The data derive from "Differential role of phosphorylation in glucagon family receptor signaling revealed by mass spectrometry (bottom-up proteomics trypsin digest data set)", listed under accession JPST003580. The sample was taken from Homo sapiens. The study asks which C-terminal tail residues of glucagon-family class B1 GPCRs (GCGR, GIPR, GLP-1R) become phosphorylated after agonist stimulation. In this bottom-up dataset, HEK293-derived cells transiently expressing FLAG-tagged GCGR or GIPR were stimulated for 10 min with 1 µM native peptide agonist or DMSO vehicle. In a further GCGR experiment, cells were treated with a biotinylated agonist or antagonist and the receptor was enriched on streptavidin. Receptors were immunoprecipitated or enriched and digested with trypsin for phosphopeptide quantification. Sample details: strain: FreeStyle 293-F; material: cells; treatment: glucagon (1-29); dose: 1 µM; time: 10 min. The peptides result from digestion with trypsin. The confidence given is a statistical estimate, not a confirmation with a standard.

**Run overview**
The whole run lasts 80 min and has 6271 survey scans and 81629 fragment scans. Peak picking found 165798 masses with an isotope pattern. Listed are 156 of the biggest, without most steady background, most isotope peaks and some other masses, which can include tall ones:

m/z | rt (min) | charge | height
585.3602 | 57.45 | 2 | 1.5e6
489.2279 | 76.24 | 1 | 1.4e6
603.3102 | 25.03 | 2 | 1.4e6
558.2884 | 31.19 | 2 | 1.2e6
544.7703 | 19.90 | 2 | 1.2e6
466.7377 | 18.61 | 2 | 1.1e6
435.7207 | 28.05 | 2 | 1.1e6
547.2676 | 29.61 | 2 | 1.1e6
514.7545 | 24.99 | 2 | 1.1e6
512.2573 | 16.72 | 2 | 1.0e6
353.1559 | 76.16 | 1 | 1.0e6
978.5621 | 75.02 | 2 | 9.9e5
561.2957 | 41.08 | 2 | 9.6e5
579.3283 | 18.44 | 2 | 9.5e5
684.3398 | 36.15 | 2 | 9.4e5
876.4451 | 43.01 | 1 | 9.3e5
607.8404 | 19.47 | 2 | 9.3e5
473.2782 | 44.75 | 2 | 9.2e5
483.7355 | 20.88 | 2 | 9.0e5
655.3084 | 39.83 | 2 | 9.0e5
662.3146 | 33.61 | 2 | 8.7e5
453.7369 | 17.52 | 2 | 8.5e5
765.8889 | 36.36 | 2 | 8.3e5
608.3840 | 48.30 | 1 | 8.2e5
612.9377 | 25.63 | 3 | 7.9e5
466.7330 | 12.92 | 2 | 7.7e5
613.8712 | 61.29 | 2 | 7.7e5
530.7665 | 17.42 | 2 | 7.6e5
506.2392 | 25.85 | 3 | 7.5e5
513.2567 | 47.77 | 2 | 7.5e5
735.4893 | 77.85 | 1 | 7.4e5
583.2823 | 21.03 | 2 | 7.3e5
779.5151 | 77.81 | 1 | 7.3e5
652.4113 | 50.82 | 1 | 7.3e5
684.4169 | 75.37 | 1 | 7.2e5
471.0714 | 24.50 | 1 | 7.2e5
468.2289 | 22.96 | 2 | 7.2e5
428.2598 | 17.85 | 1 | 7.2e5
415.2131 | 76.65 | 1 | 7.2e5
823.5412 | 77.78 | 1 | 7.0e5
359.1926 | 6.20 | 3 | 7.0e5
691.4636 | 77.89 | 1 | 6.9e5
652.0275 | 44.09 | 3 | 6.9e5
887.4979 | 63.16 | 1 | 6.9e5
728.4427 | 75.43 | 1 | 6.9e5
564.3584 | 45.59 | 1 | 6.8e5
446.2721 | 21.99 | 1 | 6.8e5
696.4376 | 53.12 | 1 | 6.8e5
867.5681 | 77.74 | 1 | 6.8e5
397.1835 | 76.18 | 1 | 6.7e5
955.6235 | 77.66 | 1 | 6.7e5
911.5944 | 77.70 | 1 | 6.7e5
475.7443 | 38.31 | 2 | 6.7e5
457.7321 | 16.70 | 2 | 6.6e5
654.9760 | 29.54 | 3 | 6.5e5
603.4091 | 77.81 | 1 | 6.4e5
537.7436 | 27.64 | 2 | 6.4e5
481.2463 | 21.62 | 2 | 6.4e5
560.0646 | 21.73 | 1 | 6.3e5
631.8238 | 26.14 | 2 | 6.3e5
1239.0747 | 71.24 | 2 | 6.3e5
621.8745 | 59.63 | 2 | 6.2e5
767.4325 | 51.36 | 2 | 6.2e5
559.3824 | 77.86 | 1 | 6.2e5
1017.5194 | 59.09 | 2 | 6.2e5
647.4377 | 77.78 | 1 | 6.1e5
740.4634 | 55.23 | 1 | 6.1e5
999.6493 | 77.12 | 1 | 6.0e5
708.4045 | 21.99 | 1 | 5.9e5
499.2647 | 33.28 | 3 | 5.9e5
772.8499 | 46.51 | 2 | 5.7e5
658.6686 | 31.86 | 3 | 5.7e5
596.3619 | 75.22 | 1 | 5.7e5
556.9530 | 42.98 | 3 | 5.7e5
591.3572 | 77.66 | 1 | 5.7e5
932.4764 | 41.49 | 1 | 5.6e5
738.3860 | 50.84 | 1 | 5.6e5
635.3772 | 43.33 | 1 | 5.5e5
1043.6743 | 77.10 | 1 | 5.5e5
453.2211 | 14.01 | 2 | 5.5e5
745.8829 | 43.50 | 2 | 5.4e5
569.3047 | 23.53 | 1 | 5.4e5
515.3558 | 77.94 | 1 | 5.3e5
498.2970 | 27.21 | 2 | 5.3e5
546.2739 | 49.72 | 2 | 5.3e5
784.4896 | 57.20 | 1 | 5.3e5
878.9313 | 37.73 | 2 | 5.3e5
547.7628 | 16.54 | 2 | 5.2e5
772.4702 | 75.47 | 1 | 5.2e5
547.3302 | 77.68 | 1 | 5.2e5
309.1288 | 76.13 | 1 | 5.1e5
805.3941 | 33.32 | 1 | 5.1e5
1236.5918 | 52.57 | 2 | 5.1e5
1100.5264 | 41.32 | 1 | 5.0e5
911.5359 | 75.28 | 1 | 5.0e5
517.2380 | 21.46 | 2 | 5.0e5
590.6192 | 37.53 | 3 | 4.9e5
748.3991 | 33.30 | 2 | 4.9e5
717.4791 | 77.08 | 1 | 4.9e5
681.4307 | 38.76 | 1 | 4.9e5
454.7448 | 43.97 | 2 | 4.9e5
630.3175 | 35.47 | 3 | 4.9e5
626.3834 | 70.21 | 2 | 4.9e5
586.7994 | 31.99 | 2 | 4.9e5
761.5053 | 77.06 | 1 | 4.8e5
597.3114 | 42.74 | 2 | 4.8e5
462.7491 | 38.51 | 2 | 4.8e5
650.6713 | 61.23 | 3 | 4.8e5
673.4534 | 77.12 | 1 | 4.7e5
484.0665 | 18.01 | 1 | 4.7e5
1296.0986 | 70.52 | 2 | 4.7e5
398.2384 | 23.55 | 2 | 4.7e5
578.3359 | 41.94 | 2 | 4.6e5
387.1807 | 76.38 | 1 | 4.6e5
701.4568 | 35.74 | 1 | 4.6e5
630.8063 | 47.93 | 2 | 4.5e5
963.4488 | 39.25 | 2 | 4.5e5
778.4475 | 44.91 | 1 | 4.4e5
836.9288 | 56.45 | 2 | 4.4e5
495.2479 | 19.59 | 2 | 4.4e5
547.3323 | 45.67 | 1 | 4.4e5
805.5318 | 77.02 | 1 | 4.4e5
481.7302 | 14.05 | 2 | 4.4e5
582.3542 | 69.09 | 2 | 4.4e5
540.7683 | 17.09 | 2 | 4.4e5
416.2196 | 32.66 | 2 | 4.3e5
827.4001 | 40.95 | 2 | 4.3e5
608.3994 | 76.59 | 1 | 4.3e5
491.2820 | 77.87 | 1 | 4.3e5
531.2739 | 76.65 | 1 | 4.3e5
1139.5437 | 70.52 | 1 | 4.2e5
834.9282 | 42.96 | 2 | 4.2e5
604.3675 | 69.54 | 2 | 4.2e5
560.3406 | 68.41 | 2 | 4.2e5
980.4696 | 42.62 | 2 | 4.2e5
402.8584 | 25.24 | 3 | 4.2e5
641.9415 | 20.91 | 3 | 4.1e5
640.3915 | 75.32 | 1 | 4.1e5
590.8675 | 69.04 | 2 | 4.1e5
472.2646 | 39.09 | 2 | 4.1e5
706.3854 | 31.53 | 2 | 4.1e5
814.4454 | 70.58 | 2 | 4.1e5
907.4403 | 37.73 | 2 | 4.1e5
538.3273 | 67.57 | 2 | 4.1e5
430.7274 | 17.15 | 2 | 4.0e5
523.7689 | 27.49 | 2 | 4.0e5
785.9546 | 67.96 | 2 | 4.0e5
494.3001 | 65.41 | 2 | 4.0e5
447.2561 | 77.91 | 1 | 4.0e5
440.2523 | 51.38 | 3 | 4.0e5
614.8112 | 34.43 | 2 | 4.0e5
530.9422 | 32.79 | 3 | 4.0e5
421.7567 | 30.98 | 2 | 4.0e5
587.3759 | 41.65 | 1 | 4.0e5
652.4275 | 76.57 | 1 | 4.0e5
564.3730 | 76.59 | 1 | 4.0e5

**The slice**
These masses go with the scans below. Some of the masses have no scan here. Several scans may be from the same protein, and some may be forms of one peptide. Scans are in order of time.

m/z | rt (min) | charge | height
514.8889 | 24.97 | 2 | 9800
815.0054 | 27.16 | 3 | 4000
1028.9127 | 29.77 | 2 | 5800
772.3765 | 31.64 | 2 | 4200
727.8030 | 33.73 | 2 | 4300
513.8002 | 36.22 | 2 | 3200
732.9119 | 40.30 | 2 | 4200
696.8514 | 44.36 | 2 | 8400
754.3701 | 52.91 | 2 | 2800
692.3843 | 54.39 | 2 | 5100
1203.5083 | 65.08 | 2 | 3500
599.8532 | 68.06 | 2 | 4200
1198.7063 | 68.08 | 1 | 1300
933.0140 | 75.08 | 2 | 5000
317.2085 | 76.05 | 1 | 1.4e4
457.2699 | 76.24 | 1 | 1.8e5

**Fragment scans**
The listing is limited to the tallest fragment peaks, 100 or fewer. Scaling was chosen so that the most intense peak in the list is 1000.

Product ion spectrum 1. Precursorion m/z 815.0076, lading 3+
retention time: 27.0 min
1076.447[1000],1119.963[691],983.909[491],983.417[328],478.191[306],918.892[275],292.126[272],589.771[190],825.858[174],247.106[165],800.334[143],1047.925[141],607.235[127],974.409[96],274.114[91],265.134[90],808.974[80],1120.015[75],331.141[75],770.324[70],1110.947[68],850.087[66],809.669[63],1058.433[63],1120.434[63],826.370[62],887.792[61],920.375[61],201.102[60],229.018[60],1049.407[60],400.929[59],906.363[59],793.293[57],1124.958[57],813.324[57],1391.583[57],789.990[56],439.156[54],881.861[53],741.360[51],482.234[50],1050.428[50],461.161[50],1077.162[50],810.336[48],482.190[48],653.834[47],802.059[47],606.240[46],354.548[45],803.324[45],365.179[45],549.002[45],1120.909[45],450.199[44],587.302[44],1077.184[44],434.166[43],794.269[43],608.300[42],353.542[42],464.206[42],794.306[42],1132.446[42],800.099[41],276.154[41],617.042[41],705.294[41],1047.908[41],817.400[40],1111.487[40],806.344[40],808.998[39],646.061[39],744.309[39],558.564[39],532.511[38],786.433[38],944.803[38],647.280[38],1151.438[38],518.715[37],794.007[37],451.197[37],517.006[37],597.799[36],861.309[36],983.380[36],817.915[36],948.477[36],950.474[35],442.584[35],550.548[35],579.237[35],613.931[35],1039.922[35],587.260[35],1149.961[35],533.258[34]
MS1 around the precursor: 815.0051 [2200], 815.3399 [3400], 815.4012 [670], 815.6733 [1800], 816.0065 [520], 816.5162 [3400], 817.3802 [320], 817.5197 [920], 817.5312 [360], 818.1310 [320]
Assignments: 276.154 y2, 589.771 y10++, 647.280 y11++, 825.858 y14++, 918.892 y16++, 983.417 y17++, 1047.925 y18++, 1076.447 y19++, 1119.963 y20++, 292.126 b2, 478.191 b4, 607.235 b5, 793.293 b7, 1391.583 y12-NH3, 881.861 y15-NH3++, 974.409 y17-H2O++, 1110.947 y20-H2O++, 274.114 b2-H2O, 331.141 b3-H2O, 1132.446 b10-H2O, 450.199 a4, 579.237 a5, 808.998 p-H2O+++
Assignment: (cam)-FSGEEGEIEDDESGTENREEK (very low)
From: Thyroid hormone receptor-associated protein 3 (THRAP3, Q9Y2W1), if the peptide is right

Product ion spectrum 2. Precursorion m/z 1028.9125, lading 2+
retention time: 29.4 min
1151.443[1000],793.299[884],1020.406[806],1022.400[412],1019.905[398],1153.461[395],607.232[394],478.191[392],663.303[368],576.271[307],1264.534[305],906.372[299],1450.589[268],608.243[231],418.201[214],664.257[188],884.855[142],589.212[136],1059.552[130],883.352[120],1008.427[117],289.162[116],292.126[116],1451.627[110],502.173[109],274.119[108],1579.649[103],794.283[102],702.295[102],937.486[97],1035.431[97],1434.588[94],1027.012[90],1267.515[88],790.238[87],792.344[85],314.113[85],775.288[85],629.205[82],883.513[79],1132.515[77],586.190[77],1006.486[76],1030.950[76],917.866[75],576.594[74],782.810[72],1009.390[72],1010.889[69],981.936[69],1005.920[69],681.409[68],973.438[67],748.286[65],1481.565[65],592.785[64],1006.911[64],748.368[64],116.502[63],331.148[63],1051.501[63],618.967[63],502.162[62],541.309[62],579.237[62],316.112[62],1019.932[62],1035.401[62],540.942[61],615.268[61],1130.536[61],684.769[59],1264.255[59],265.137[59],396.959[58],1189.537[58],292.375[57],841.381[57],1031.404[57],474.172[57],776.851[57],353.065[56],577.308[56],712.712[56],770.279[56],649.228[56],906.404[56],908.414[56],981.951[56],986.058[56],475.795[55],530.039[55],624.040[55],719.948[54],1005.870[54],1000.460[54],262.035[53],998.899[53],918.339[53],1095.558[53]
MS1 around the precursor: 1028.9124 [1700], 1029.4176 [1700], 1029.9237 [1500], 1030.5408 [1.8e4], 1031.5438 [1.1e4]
Assignments: 289.162 y2, 418.201 y3, 576.271 y5, 663.303 y6, 792.344 y7, 1022.400 y9, 1151.443 y10, 1264.534 y11, 1450.589 y13, 1579.649 y14, 883.352 y16++, 292.126 b2, 478.191 b4, 607.232 b5, 664.257 b6, 793.299 b7, 906.372 b8, 1035.431 b9, 1481.565 b13, 917.866 y17-H2O++, 918.339 y17-NH3++, 274.119 b2-H2O, 775.288 b7-H2O, 579.237 a5, 1019.905 p-H2O++, 1020.406 p-NH3++, 316.112 int GEE
Assignment: (cam)-FSGEEGEIEDDESGTENR (moderate)
From: Thyroid hormone receptor-associated protein 3 (THRAP3, Q9Y2W1), if the peptide is right

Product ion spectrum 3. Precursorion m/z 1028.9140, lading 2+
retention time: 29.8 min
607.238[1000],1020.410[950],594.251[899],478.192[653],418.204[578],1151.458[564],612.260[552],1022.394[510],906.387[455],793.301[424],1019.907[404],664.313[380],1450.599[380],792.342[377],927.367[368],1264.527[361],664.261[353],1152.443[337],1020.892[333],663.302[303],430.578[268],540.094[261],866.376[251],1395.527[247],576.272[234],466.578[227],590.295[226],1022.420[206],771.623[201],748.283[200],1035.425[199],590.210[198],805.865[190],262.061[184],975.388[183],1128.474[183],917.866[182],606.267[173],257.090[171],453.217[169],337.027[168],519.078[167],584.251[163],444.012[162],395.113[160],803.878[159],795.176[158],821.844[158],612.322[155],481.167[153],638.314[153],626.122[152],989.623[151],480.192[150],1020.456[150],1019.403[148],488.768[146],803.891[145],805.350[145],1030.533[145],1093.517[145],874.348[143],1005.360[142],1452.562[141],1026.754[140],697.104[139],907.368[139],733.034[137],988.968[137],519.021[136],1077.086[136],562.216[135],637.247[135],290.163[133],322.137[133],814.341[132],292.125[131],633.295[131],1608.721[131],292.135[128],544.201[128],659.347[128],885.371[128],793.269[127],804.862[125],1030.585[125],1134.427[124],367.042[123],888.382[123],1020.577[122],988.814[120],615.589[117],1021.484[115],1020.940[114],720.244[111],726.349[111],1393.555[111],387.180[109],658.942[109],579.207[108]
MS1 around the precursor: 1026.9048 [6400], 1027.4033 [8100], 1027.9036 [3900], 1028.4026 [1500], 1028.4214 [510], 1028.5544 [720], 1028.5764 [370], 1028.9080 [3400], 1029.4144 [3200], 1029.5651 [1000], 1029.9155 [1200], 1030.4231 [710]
Assignments: 418.204 y3, 576.272 y5, 663.302 y6, 792.342 y7, 907.368 y8, 1022.394 y9, 1151.458 y10, 1264.527 y11, 1393.555 y12, 1450.599 y13, 292.125 b2, 478.192 b4, 607.238 b5, 664.261 b6, 793.301 b7, 906.387 b8, 1035.425 b9, 1005.360 y9-NH3, 1134.427 y10-NH3, 874.348 y16-H2O++, 917.866 y17-H2O++, 888.382 b8-H2O, 1019.907 p-H2O++, 1020.410 p-NH3++
Assignment: (cam)-FSGEEGEIEDDESGTENR (moderate)
From: Thyroid hormone receptor-associated protein 3 (THRAP3, Q9Y2W1), if the peptide is right

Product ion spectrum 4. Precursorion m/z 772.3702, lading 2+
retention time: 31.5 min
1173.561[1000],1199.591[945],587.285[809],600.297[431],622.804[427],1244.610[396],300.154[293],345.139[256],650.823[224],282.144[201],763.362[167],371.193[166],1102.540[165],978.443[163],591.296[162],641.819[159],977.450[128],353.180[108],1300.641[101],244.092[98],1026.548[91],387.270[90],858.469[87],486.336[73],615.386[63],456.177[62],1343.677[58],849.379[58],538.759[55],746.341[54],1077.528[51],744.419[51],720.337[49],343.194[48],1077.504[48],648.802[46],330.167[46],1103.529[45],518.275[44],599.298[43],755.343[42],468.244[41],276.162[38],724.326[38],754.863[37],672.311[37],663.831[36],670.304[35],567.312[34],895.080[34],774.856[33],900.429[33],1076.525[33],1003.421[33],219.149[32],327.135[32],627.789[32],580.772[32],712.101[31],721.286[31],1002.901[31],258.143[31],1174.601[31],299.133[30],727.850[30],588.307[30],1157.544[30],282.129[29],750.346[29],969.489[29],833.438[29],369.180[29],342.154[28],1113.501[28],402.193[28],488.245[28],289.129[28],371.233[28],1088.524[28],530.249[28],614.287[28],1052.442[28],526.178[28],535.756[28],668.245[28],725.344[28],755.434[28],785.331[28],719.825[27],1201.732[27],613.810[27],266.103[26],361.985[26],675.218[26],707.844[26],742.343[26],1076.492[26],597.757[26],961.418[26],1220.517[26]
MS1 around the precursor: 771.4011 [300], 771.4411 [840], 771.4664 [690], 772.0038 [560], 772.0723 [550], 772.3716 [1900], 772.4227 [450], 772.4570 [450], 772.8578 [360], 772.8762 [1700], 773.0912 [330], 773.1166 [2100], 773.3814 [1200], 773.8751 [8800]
Assignments: 387.270 y3, 486.336 y4, 615.386 y5, 744.419 y6, 858.469 y7, 1102.540 y9, 1199.591 y10, 600.297 y10++, 1300.641 y11, 650.823 y11++, 244.092 b2, 345.139 b3, 969.489 y8-H2O, 591.296 y10-H2O++, 641.819 y11-H2O++, 327.135 b3-H2O, 668.245 b6-H2O, 763.362 p-H2O++
Assignment: DQTPDENEEVIVR (high)
Looks chimeric with: EAVAPVQEESDLEK (2+, m/z 772.38): 300.154 b3, 371.193 b4, 468.244 b5, 567.312 b6, 720.337 y6, 849.379 y7, 1173.561 y10

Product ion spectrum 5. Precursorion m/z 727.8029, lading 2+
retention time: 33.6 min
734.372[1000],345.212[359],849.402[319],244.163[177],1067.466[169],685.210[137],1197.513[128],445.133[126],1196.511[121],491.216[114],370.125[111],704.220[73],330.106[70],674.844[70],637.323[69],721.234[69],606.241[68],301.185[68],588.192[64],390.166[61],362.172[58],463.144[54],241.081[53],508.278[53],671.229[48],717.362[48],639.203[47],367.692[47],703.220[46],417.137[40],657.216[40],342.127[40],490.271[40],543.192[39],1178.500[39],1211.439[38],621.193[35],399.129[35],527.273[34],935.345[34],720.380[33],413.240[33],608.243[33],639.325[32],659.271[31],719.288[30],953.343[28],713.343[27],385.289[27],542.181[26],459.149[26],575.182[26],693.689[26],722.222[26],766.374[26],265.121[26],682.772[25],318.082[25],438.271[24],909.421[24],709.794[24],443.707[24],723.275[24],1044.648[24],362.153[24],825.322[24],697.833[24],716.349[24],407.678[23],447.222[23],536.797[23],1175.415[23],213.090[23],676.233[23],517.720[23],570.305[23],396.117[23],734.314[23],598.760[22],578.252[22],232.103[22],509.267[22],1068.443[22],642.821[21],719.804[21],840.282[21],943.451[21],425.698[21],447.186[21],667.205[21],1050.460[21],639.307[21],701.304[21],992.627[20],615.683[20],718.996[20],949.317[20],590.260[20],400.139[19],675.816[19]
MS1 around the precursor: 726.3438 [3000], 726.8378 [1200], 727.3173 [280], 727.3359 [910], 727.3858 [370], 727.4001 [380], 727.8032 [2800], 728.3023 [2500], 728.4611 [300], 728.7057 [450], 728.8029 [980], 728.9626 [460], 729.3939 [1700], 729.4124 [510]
Assignments: 244.163 y2, 345.212 y3, 508.278 y4, 637.323 y5, 734.372 y6, 367.692 y6++, 849.402 y7, 1067.466 y8, 1196.511 y9, 598.760 y9++, 721.234 b5, 1211.439 b9, 490.271 y4-H2O, 1178.500 y9-H2O, 241.081 b2-H2O, 370.125 b3-H2O, 588.192 b4-H2O, 703.220 b5-H2O, 719.288 p-NH3++, 265.121 int YT, 342.127 int DPE, 362.172 int YTP, 390.166 int PEY, 445.133 int EW(diox)D-H2O, 463.144 int EW(diox)D, 491.216 int PEYT, 1197.513 y9 iso1
Assignment: EEEW(diox)DPEYTPK (high)
From: Thyroid hormone receptor-associated protein 3 (THRAP3, Q9Y2W1) (or a close relative)

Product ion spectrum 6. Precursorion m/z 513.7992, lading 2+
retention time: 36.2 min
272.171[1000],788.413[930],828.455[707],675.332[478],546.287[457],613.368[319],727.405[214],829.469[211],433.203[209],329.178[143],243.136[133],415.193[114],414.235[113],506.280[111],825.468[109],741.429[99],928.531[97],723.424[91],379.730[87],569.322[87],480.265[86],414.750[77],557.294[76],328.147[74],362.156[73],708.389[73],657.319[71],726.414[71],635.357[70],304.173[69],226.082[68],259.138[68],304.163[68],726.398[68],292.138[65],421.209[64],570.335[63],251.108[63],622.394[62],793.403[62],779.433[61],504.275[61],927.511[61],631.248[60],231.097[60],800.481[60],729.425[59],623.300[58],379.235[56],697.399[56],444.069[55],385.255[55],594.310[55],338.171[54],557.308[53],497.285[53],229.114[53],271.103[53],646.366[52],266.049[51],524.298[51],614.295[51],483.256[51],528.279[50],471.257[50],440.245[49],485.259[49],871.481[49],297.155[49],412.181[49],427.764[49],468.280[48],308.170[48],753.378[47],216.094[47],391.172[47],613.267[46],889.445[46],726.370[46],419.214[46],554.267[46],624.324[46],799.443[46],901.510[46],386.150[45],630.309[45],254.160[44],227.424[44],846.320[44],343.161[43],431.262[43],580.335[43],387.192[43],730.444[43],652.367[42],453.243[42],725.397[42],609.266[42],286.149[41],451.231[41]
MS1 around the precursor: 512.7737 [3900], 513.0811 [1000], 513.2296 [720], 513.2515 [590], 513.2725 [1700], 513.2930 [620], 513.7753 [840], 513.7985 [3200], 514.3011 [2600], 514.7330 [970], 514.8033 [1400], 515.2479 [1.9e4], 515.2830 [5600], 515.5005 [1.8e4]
Assignments: 272.171 y2, 387.192 y3, 613.368 y5, 741.429 y6, 828.455 y7, 927.511 y8, 414.235 b4, 254.160 y2-H2O, 483.256 y4-NH3, 723.424 y6-H2O, 622.394 b6-H2O, 329.178 int SQL
Assignment: VVSQLLDPR (very high)
From: Importin-9 (IPO9, Q96P70)

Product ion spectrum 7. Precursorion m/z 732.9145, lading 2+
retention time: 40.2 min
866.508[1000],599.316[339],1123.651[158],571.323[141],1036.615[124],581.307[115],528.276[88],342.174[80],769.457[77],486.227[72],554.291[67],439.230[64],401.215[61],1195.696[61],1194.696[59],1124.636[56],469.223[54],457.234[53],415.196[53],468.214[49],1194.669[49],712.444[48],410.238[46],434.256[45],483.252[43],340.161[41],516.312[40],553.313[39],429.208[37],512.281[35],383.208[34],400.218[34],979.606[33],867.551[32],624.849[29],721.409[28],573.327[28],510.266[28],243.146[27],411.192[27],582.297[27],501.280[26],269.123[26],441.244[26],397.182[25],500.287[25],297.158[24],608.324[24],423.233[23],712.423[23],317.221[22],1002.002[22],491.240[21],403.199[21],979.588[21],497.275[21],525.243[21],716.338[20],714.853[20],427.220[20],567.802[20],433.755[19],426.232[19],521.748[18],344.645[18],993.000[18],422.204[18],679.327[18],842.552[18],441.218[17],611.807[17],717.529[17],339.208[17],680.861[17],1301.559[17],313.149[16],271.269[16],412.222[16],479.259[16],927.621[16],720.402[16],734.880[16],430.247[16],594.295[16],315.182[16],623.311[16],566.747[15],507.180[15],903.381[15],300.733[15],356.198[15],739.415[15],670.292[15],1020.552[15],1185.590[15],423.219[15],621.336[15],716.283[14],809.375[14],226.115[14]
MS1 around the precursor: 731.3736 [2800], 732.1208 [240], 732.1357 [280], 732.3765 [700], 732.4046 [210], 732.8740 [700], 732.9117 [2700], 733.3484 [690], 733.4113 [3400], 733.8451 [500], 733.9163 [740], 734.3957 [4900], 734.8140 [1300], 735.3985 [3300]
Assignments: 317.221 y3, 516.312 y5, 712.444 y7, 769.457 y8, 866.508 y9, 433.755 y9++, 979.588 y10, 1036.615 y11, 1123.651 y12, 1194.696 y13, 342.174 b5, 429.208 b6, 486.227 b7, 599.316 b8, 1020.552 b13, 553.313 y12-H2O++, 624.849 y14-NH3++, 411.192 b6-H2O, 468.214 b7-H2O, 581.307 b8-H2O, 401.215 a6, 571.323 a8, 1195.696 y13 iso1
Assignment: AAGAASGLPGPVAQGLK (very high)
From: Importin-9 (IPO9, Q96P70)

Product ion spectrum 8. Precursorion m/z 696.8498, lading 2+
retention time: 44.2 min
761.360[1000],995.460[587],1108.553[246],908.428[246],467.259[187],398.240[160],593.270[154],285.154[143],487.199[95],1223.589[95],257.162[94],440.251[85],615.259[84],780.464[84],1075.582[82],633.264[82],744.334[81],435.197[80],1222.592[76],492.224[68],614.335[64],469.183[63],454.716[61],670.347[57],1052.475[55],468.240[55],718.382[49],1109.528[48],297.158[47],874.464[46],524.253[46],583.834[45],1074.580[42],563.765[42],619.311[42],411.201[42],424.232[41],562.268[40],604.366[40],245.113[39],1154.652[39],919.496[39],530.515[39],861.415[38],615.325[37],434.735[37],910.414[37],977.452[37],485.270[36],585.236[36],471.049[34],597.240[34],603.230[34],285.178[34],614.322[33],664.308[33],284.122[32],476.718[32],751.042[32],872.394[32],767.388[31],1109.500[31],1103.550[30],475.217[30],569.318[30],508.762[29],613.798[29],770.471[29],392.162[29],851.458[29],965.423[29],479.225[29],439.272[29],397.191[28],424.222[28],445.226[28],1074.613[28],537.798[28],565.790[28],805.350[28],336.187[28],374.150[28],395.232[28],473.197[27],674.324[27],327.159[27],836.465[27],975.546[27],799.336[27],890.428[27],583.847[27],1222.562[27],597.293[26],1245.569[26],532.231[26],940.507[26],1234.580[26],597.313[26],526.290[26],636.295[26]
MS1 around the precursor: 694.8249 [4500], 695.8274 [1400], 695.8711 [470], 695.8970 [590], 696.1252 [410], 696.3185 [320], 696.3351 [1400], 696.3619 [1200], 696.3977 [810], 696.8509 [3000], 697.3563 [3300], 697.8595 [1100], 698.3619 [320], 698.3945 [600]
Assignments: 435.197 y3, 492.224 y4, 593.270 y5, 664.308 y6, 761.360 y7, 908.428 y8, 454.716 y8++, 995.460 y9, 1108.553 y10, 1222.592 y11, 285.154 b2, 398.240 b3, 485.270 b4, 744.334 y7-NH3, 890.428 y8-H2O, 977.452 y9-H2O, 467.259 b4-H2O, 468.240 b4-NH3, 614.335 b5-H2O, 257.162 a2, 487.199 int PATGC(cam), 615.259 int PATGC(cam)Q, 1223.589 y11 iso1
Assignment: (cam)-LNISFPATGC(cam)QK (high)
From: Small ribosomal subunit protein eS6 (RPS6, P62753)

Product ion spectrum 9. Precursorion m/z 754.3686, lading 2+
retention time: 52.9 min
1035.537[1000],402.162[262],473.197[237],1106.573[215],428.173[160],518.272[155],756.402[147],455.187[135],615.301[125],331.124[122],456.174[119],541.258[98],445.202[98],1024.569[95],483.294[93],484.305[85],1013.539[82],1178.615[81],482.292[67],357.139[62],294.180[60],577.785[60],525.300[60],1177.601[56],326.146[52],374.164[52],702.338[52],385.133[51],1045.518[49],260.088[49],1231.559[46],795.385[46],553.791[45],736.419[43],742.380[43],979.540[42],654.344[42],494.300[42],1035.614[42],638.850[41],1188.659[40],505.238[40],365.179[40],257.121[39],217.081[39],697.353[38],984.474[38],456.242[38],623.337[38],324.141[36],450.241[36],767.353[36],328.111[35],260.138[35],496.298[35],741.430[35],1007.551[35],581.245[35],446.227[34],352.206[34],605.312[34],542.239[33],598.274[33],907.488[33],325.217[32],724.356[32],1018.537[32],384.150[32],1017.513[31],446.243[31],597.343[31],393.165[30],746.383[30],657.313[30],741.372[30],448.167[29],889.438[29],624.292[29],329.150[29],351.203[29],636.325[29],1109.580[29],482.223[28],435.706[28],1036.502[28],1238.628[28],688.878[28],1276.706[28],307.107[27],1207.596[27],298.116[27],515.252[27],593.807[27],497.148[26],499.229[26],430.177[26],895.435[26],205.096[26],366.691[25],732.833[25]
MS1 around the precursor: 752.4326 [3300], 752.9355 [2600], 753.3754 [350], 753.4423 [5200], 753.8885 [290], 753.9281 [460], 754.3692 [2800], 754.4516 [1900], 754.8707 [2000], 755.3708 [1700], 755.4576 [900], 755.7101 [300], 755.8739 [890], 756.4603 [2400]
Assignments: 294.180 y2, 494.300 y4, 623.337 y5, 736.419 y6, 1035.537 y9, 518.272 y9++, 1106.573 y10, 553.791 y10++, 1177.601 y11, 217.081 b2, 331.124 b3, 402.162 b4, 473.197 b5, 1017.513 y9-H2O, 702.338 y13-NH3++, 384.150 b4-H2O, 385.133 b4-NH3, 455.187 b5-H2O, 456.174 b5-NH3, 374.164 a4, 445.202 a5
Assignment: SENAAPSDLESIFK (very high)
From: Insulin-like growth factor 2 mRNA-binding protein 3 (IGF2BP3, O00425)

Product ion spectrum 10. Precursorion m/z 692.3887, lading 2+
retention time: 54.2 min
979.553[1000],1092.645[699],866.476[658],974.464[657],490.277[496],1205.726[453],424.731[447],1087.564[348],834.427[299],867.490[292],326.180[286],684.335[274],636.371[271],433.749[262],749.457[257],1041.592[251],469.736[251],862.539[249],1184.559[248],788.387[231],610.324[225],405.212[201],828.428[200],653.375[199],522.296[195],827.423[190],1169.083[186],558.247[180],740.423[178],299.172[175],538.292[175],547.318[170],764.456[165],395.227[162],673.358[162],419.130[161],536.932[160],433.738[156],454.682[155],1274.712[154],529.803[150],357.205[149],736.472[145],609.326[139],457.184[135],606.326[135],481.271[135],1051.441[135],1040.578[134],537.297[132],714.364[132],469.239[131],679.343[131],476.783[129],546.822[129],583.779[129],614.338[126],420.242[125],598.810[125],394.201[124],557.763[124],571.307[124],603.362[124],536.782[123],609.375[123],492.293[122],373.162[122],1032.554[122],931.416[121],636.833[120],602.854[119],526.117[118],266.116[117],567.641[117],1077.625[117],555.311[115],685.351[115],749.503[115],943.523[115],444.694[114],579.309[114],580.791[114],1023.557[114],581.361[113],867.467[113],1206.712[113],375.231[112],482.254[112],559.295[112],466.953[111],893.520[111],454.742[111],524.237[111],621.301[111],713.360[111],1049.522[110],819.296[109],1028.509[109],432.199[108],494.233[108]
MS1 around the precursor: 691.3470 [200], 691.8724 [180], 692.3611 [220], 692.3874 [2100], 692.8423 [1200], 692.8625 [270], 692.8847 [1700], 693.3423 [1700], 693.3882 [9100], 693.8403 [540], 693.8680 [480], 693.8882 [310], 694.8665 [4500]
Assignments: 405.212 y3, 943.523 y8, 1040.578 y9, 538.292 b5, 866.476 b8, 433.738 b8++, 979.553 b9, 490.277 b9++, 1092.645 b10, 546.822 b10++, 1205.726 b11, 603.362 b11++, 1023.557 y9-NH3, 326.180 b3-H2O, 424.731 b8-H2O++, 481.271 b9-H2O++, 395.227 int PPLS, 636.371 int PPLSQL
Assignment: NTKPPLSQLLIC(cam) (very high)
From: Importin-9 (IPO9, Q96P70)

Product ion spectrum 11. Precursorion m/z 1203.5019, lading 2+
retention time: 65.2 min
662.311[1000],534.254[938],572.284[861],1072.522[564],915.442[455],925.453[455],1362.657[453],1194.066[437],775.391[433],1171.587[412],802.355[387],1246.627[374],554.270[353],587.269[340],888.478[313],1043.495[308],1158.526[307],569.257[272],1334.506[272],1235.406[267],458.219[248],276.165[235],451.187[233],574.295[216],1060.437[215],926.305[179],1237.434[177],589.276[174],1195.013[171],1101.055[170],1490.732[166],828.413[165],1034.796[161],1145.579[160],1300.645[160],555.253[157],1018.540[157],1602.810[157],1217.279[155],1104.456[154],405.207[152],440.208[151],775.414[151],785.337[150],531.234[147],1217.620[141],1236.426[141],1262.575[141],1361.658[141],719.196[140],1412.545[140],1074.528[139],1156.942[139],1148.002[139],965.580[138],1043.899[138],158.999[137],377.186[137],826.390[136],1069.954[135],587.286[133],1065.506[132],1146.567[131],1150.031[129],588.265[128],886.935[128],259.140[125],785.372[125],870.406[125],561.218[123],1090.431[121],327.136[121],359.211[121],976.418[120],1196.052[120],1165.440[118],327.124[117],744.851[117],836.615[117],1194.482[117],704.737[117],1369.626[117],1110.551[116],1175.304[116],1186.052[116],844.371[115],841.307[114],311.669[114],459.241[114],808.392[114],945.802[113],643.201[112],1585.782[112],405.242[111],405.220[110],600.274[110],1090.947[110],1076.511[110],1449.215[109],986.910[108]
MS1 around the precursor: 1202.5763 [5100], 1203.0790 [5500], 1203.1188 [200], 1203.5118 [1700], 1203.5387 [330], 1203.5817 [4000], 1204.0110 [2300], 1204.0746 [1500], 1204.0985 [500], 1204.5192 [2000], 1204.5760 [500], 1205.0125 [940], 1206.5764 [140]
Assignments: 1235.406 y10, 1334.506 y11, 572.284 b5, 925.453 b8, 1072.522 b9, 1171.587 b10, 1300.645 b11, 554.270 b5-H2O, 555.253 b5-NH3, 359.211 a3, 1194.482 p-H2O++, 1195.013 p-NH3++
Assignment: VWTANPQQFVEDEDDDTFSY (moderate)
From: Importin-9 (IPO9, Q96P70), if the peptide is right

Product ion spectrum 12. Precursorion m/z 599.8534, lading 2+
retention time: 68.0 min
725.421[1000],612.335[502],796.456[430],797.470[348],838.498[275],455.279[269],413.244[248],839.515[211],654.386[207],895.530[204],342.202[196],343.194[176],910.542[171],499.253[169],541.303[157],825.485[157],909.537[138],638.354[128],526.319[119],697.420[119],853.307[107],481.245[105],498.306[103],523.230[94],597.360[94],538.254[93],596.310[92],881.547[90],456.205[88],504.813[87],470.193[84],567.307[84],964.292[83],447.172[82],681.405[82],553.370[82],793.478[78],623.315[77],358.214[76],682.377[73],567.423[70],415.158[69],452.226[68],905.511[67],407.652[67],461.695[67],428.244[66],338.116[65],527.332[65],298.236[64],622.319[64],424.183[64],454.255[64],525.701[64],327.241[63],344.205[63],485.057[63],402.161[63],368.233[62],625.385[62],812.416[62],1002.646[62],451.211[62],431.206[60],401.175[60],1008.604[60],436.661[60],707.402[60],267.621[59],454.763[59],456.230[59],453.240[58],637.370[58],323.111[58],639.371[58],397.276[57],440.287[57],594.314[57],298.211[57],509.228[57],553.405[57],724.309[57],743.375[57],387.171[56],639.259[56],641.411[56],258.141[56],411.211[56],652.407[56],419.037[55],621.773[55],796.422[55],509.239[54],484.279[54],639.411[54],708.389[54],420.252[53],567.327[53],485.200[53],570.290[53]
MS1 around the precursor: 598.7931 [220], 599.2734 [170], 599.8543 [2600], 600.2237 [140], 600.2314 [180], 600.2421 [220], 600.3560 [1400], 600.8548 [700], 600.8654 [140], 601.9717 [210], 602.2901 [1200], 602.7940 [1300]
Assignments: 499.253 b5, 612.335 b6, 725.421 b7, 838.498 b8, 909.537 b9, 1008.604 b10, 343.194 y4-H2O, 797.470 y8-H2O, 481.245 b5-H2O, 594.314 b6-H2O, 707.402 b7-H2O, 708.389 b7-NH3, 697.420 a7, 881.547 a9, 298.211 int LLA, 342.202 int DLL
Assignment: IAAQDLLLAVAT (very high)
From: Importin-9 (IPO9, Q96P70)

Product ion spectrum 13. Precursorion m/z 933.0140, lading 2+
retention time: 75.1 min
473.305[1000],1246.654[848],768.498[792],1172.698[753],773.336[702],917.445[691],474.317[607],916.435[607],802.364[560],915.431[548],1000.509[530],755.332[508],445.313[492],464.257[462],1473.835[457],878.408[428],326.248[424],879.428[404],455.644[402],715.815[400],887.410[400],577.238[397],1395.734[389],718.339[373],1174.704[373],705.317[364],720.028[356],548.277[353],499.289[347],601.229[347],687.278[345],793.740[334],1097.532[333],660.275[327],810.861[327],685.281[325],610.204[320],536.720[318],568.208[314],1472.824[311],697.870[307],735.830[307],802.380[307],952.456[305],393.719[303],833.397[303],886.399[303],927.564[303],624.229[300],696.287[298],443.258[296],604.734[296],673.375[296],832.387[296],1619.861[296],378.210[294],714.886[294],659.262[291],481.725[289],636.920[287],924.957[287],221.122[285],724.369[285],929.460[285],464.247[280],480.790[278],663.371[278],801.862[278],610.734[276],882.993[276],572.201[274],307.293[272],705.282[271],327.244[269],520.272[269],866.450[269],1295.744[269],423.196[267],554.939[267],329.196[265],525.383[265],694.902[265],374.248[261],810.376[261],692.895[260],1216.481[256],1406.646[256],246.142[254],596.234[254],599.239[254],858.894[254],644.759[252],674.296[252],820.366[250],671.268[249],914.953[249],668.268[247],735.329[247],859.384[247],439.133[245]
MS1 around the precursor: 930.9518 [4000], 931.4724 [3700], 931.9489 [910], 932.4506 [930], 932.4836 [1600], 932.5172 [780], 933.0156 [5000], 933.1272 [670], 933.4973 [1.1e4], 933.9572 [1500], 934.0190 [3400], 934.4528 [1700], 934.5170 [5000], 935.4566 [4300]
Assignments: 246.142 y2, 464.247 y4, 1097.532 y9, 326.248 b3, 473.305 b4, 768.498 b7, 1472.824 b13, 1619.861 b14, 952.456 y8-NH3, 445.313 a4, 1473.835 b13 iso1
Assignment: VLIFPVVQQFTEAFVQ (very low)
From: Importin-9 (IPO9, Q96P70), if the peptide is right

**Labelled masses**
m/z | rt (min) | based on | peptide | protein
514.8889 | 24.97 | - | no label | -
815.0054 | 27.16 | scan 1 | (cam)-FSGEEGEIEDDESGTENREEK (only a guess) | THRAP3, if the peptide is right
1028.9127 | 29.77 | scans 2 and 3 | (cam)-FSGEEGEIEDDESGTENR (uncertain) | THRAP3, if the peptide is right
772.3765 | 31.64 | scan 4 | DQTPDENEEVIVR | -
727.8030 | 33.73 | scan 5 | EEEW(diox)DPEYTPK | THRAP3 (or a close relative)
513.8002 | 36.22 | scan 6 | VVSQLLDPR | IPO9
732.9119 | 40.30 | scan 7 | AAGAASGLPGPVAQGLK | IPO9
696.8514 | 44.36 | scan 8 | (cam)-LNISFPATGC(cam)QK | RPS6
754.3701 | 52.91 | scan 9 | SENAAPSDLESIFK | IGF2BP3
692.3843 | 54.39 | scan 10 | NTKPPLSQLLIC(cam) | IPO9
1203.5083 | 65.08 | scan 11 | VWTANPQQFVEDEDDDTFSY (uncertain) | IPO9, if the peptide is right
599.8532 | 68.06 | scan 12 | IAAQDLLLAVAT | IPO9
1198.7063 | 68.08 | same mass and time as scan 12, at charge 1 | IAAQDLLLAVAT | IPO9
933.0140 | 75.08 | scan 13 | VLIFPVVQQFTEAFVQ (only a guess) | IPO9, if the peptide is right
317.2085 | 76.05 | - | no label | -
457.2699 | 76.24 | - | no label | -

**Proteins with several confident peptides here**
- Scans 6, 7, 10 and 12: 4 peptides of Importin-9 (IPO9, Q96P70). These scans cover residues 6-22, 400-411, 680-691 and 746-754 of its 1041 residues. Scans 11 and 13 may belong here too.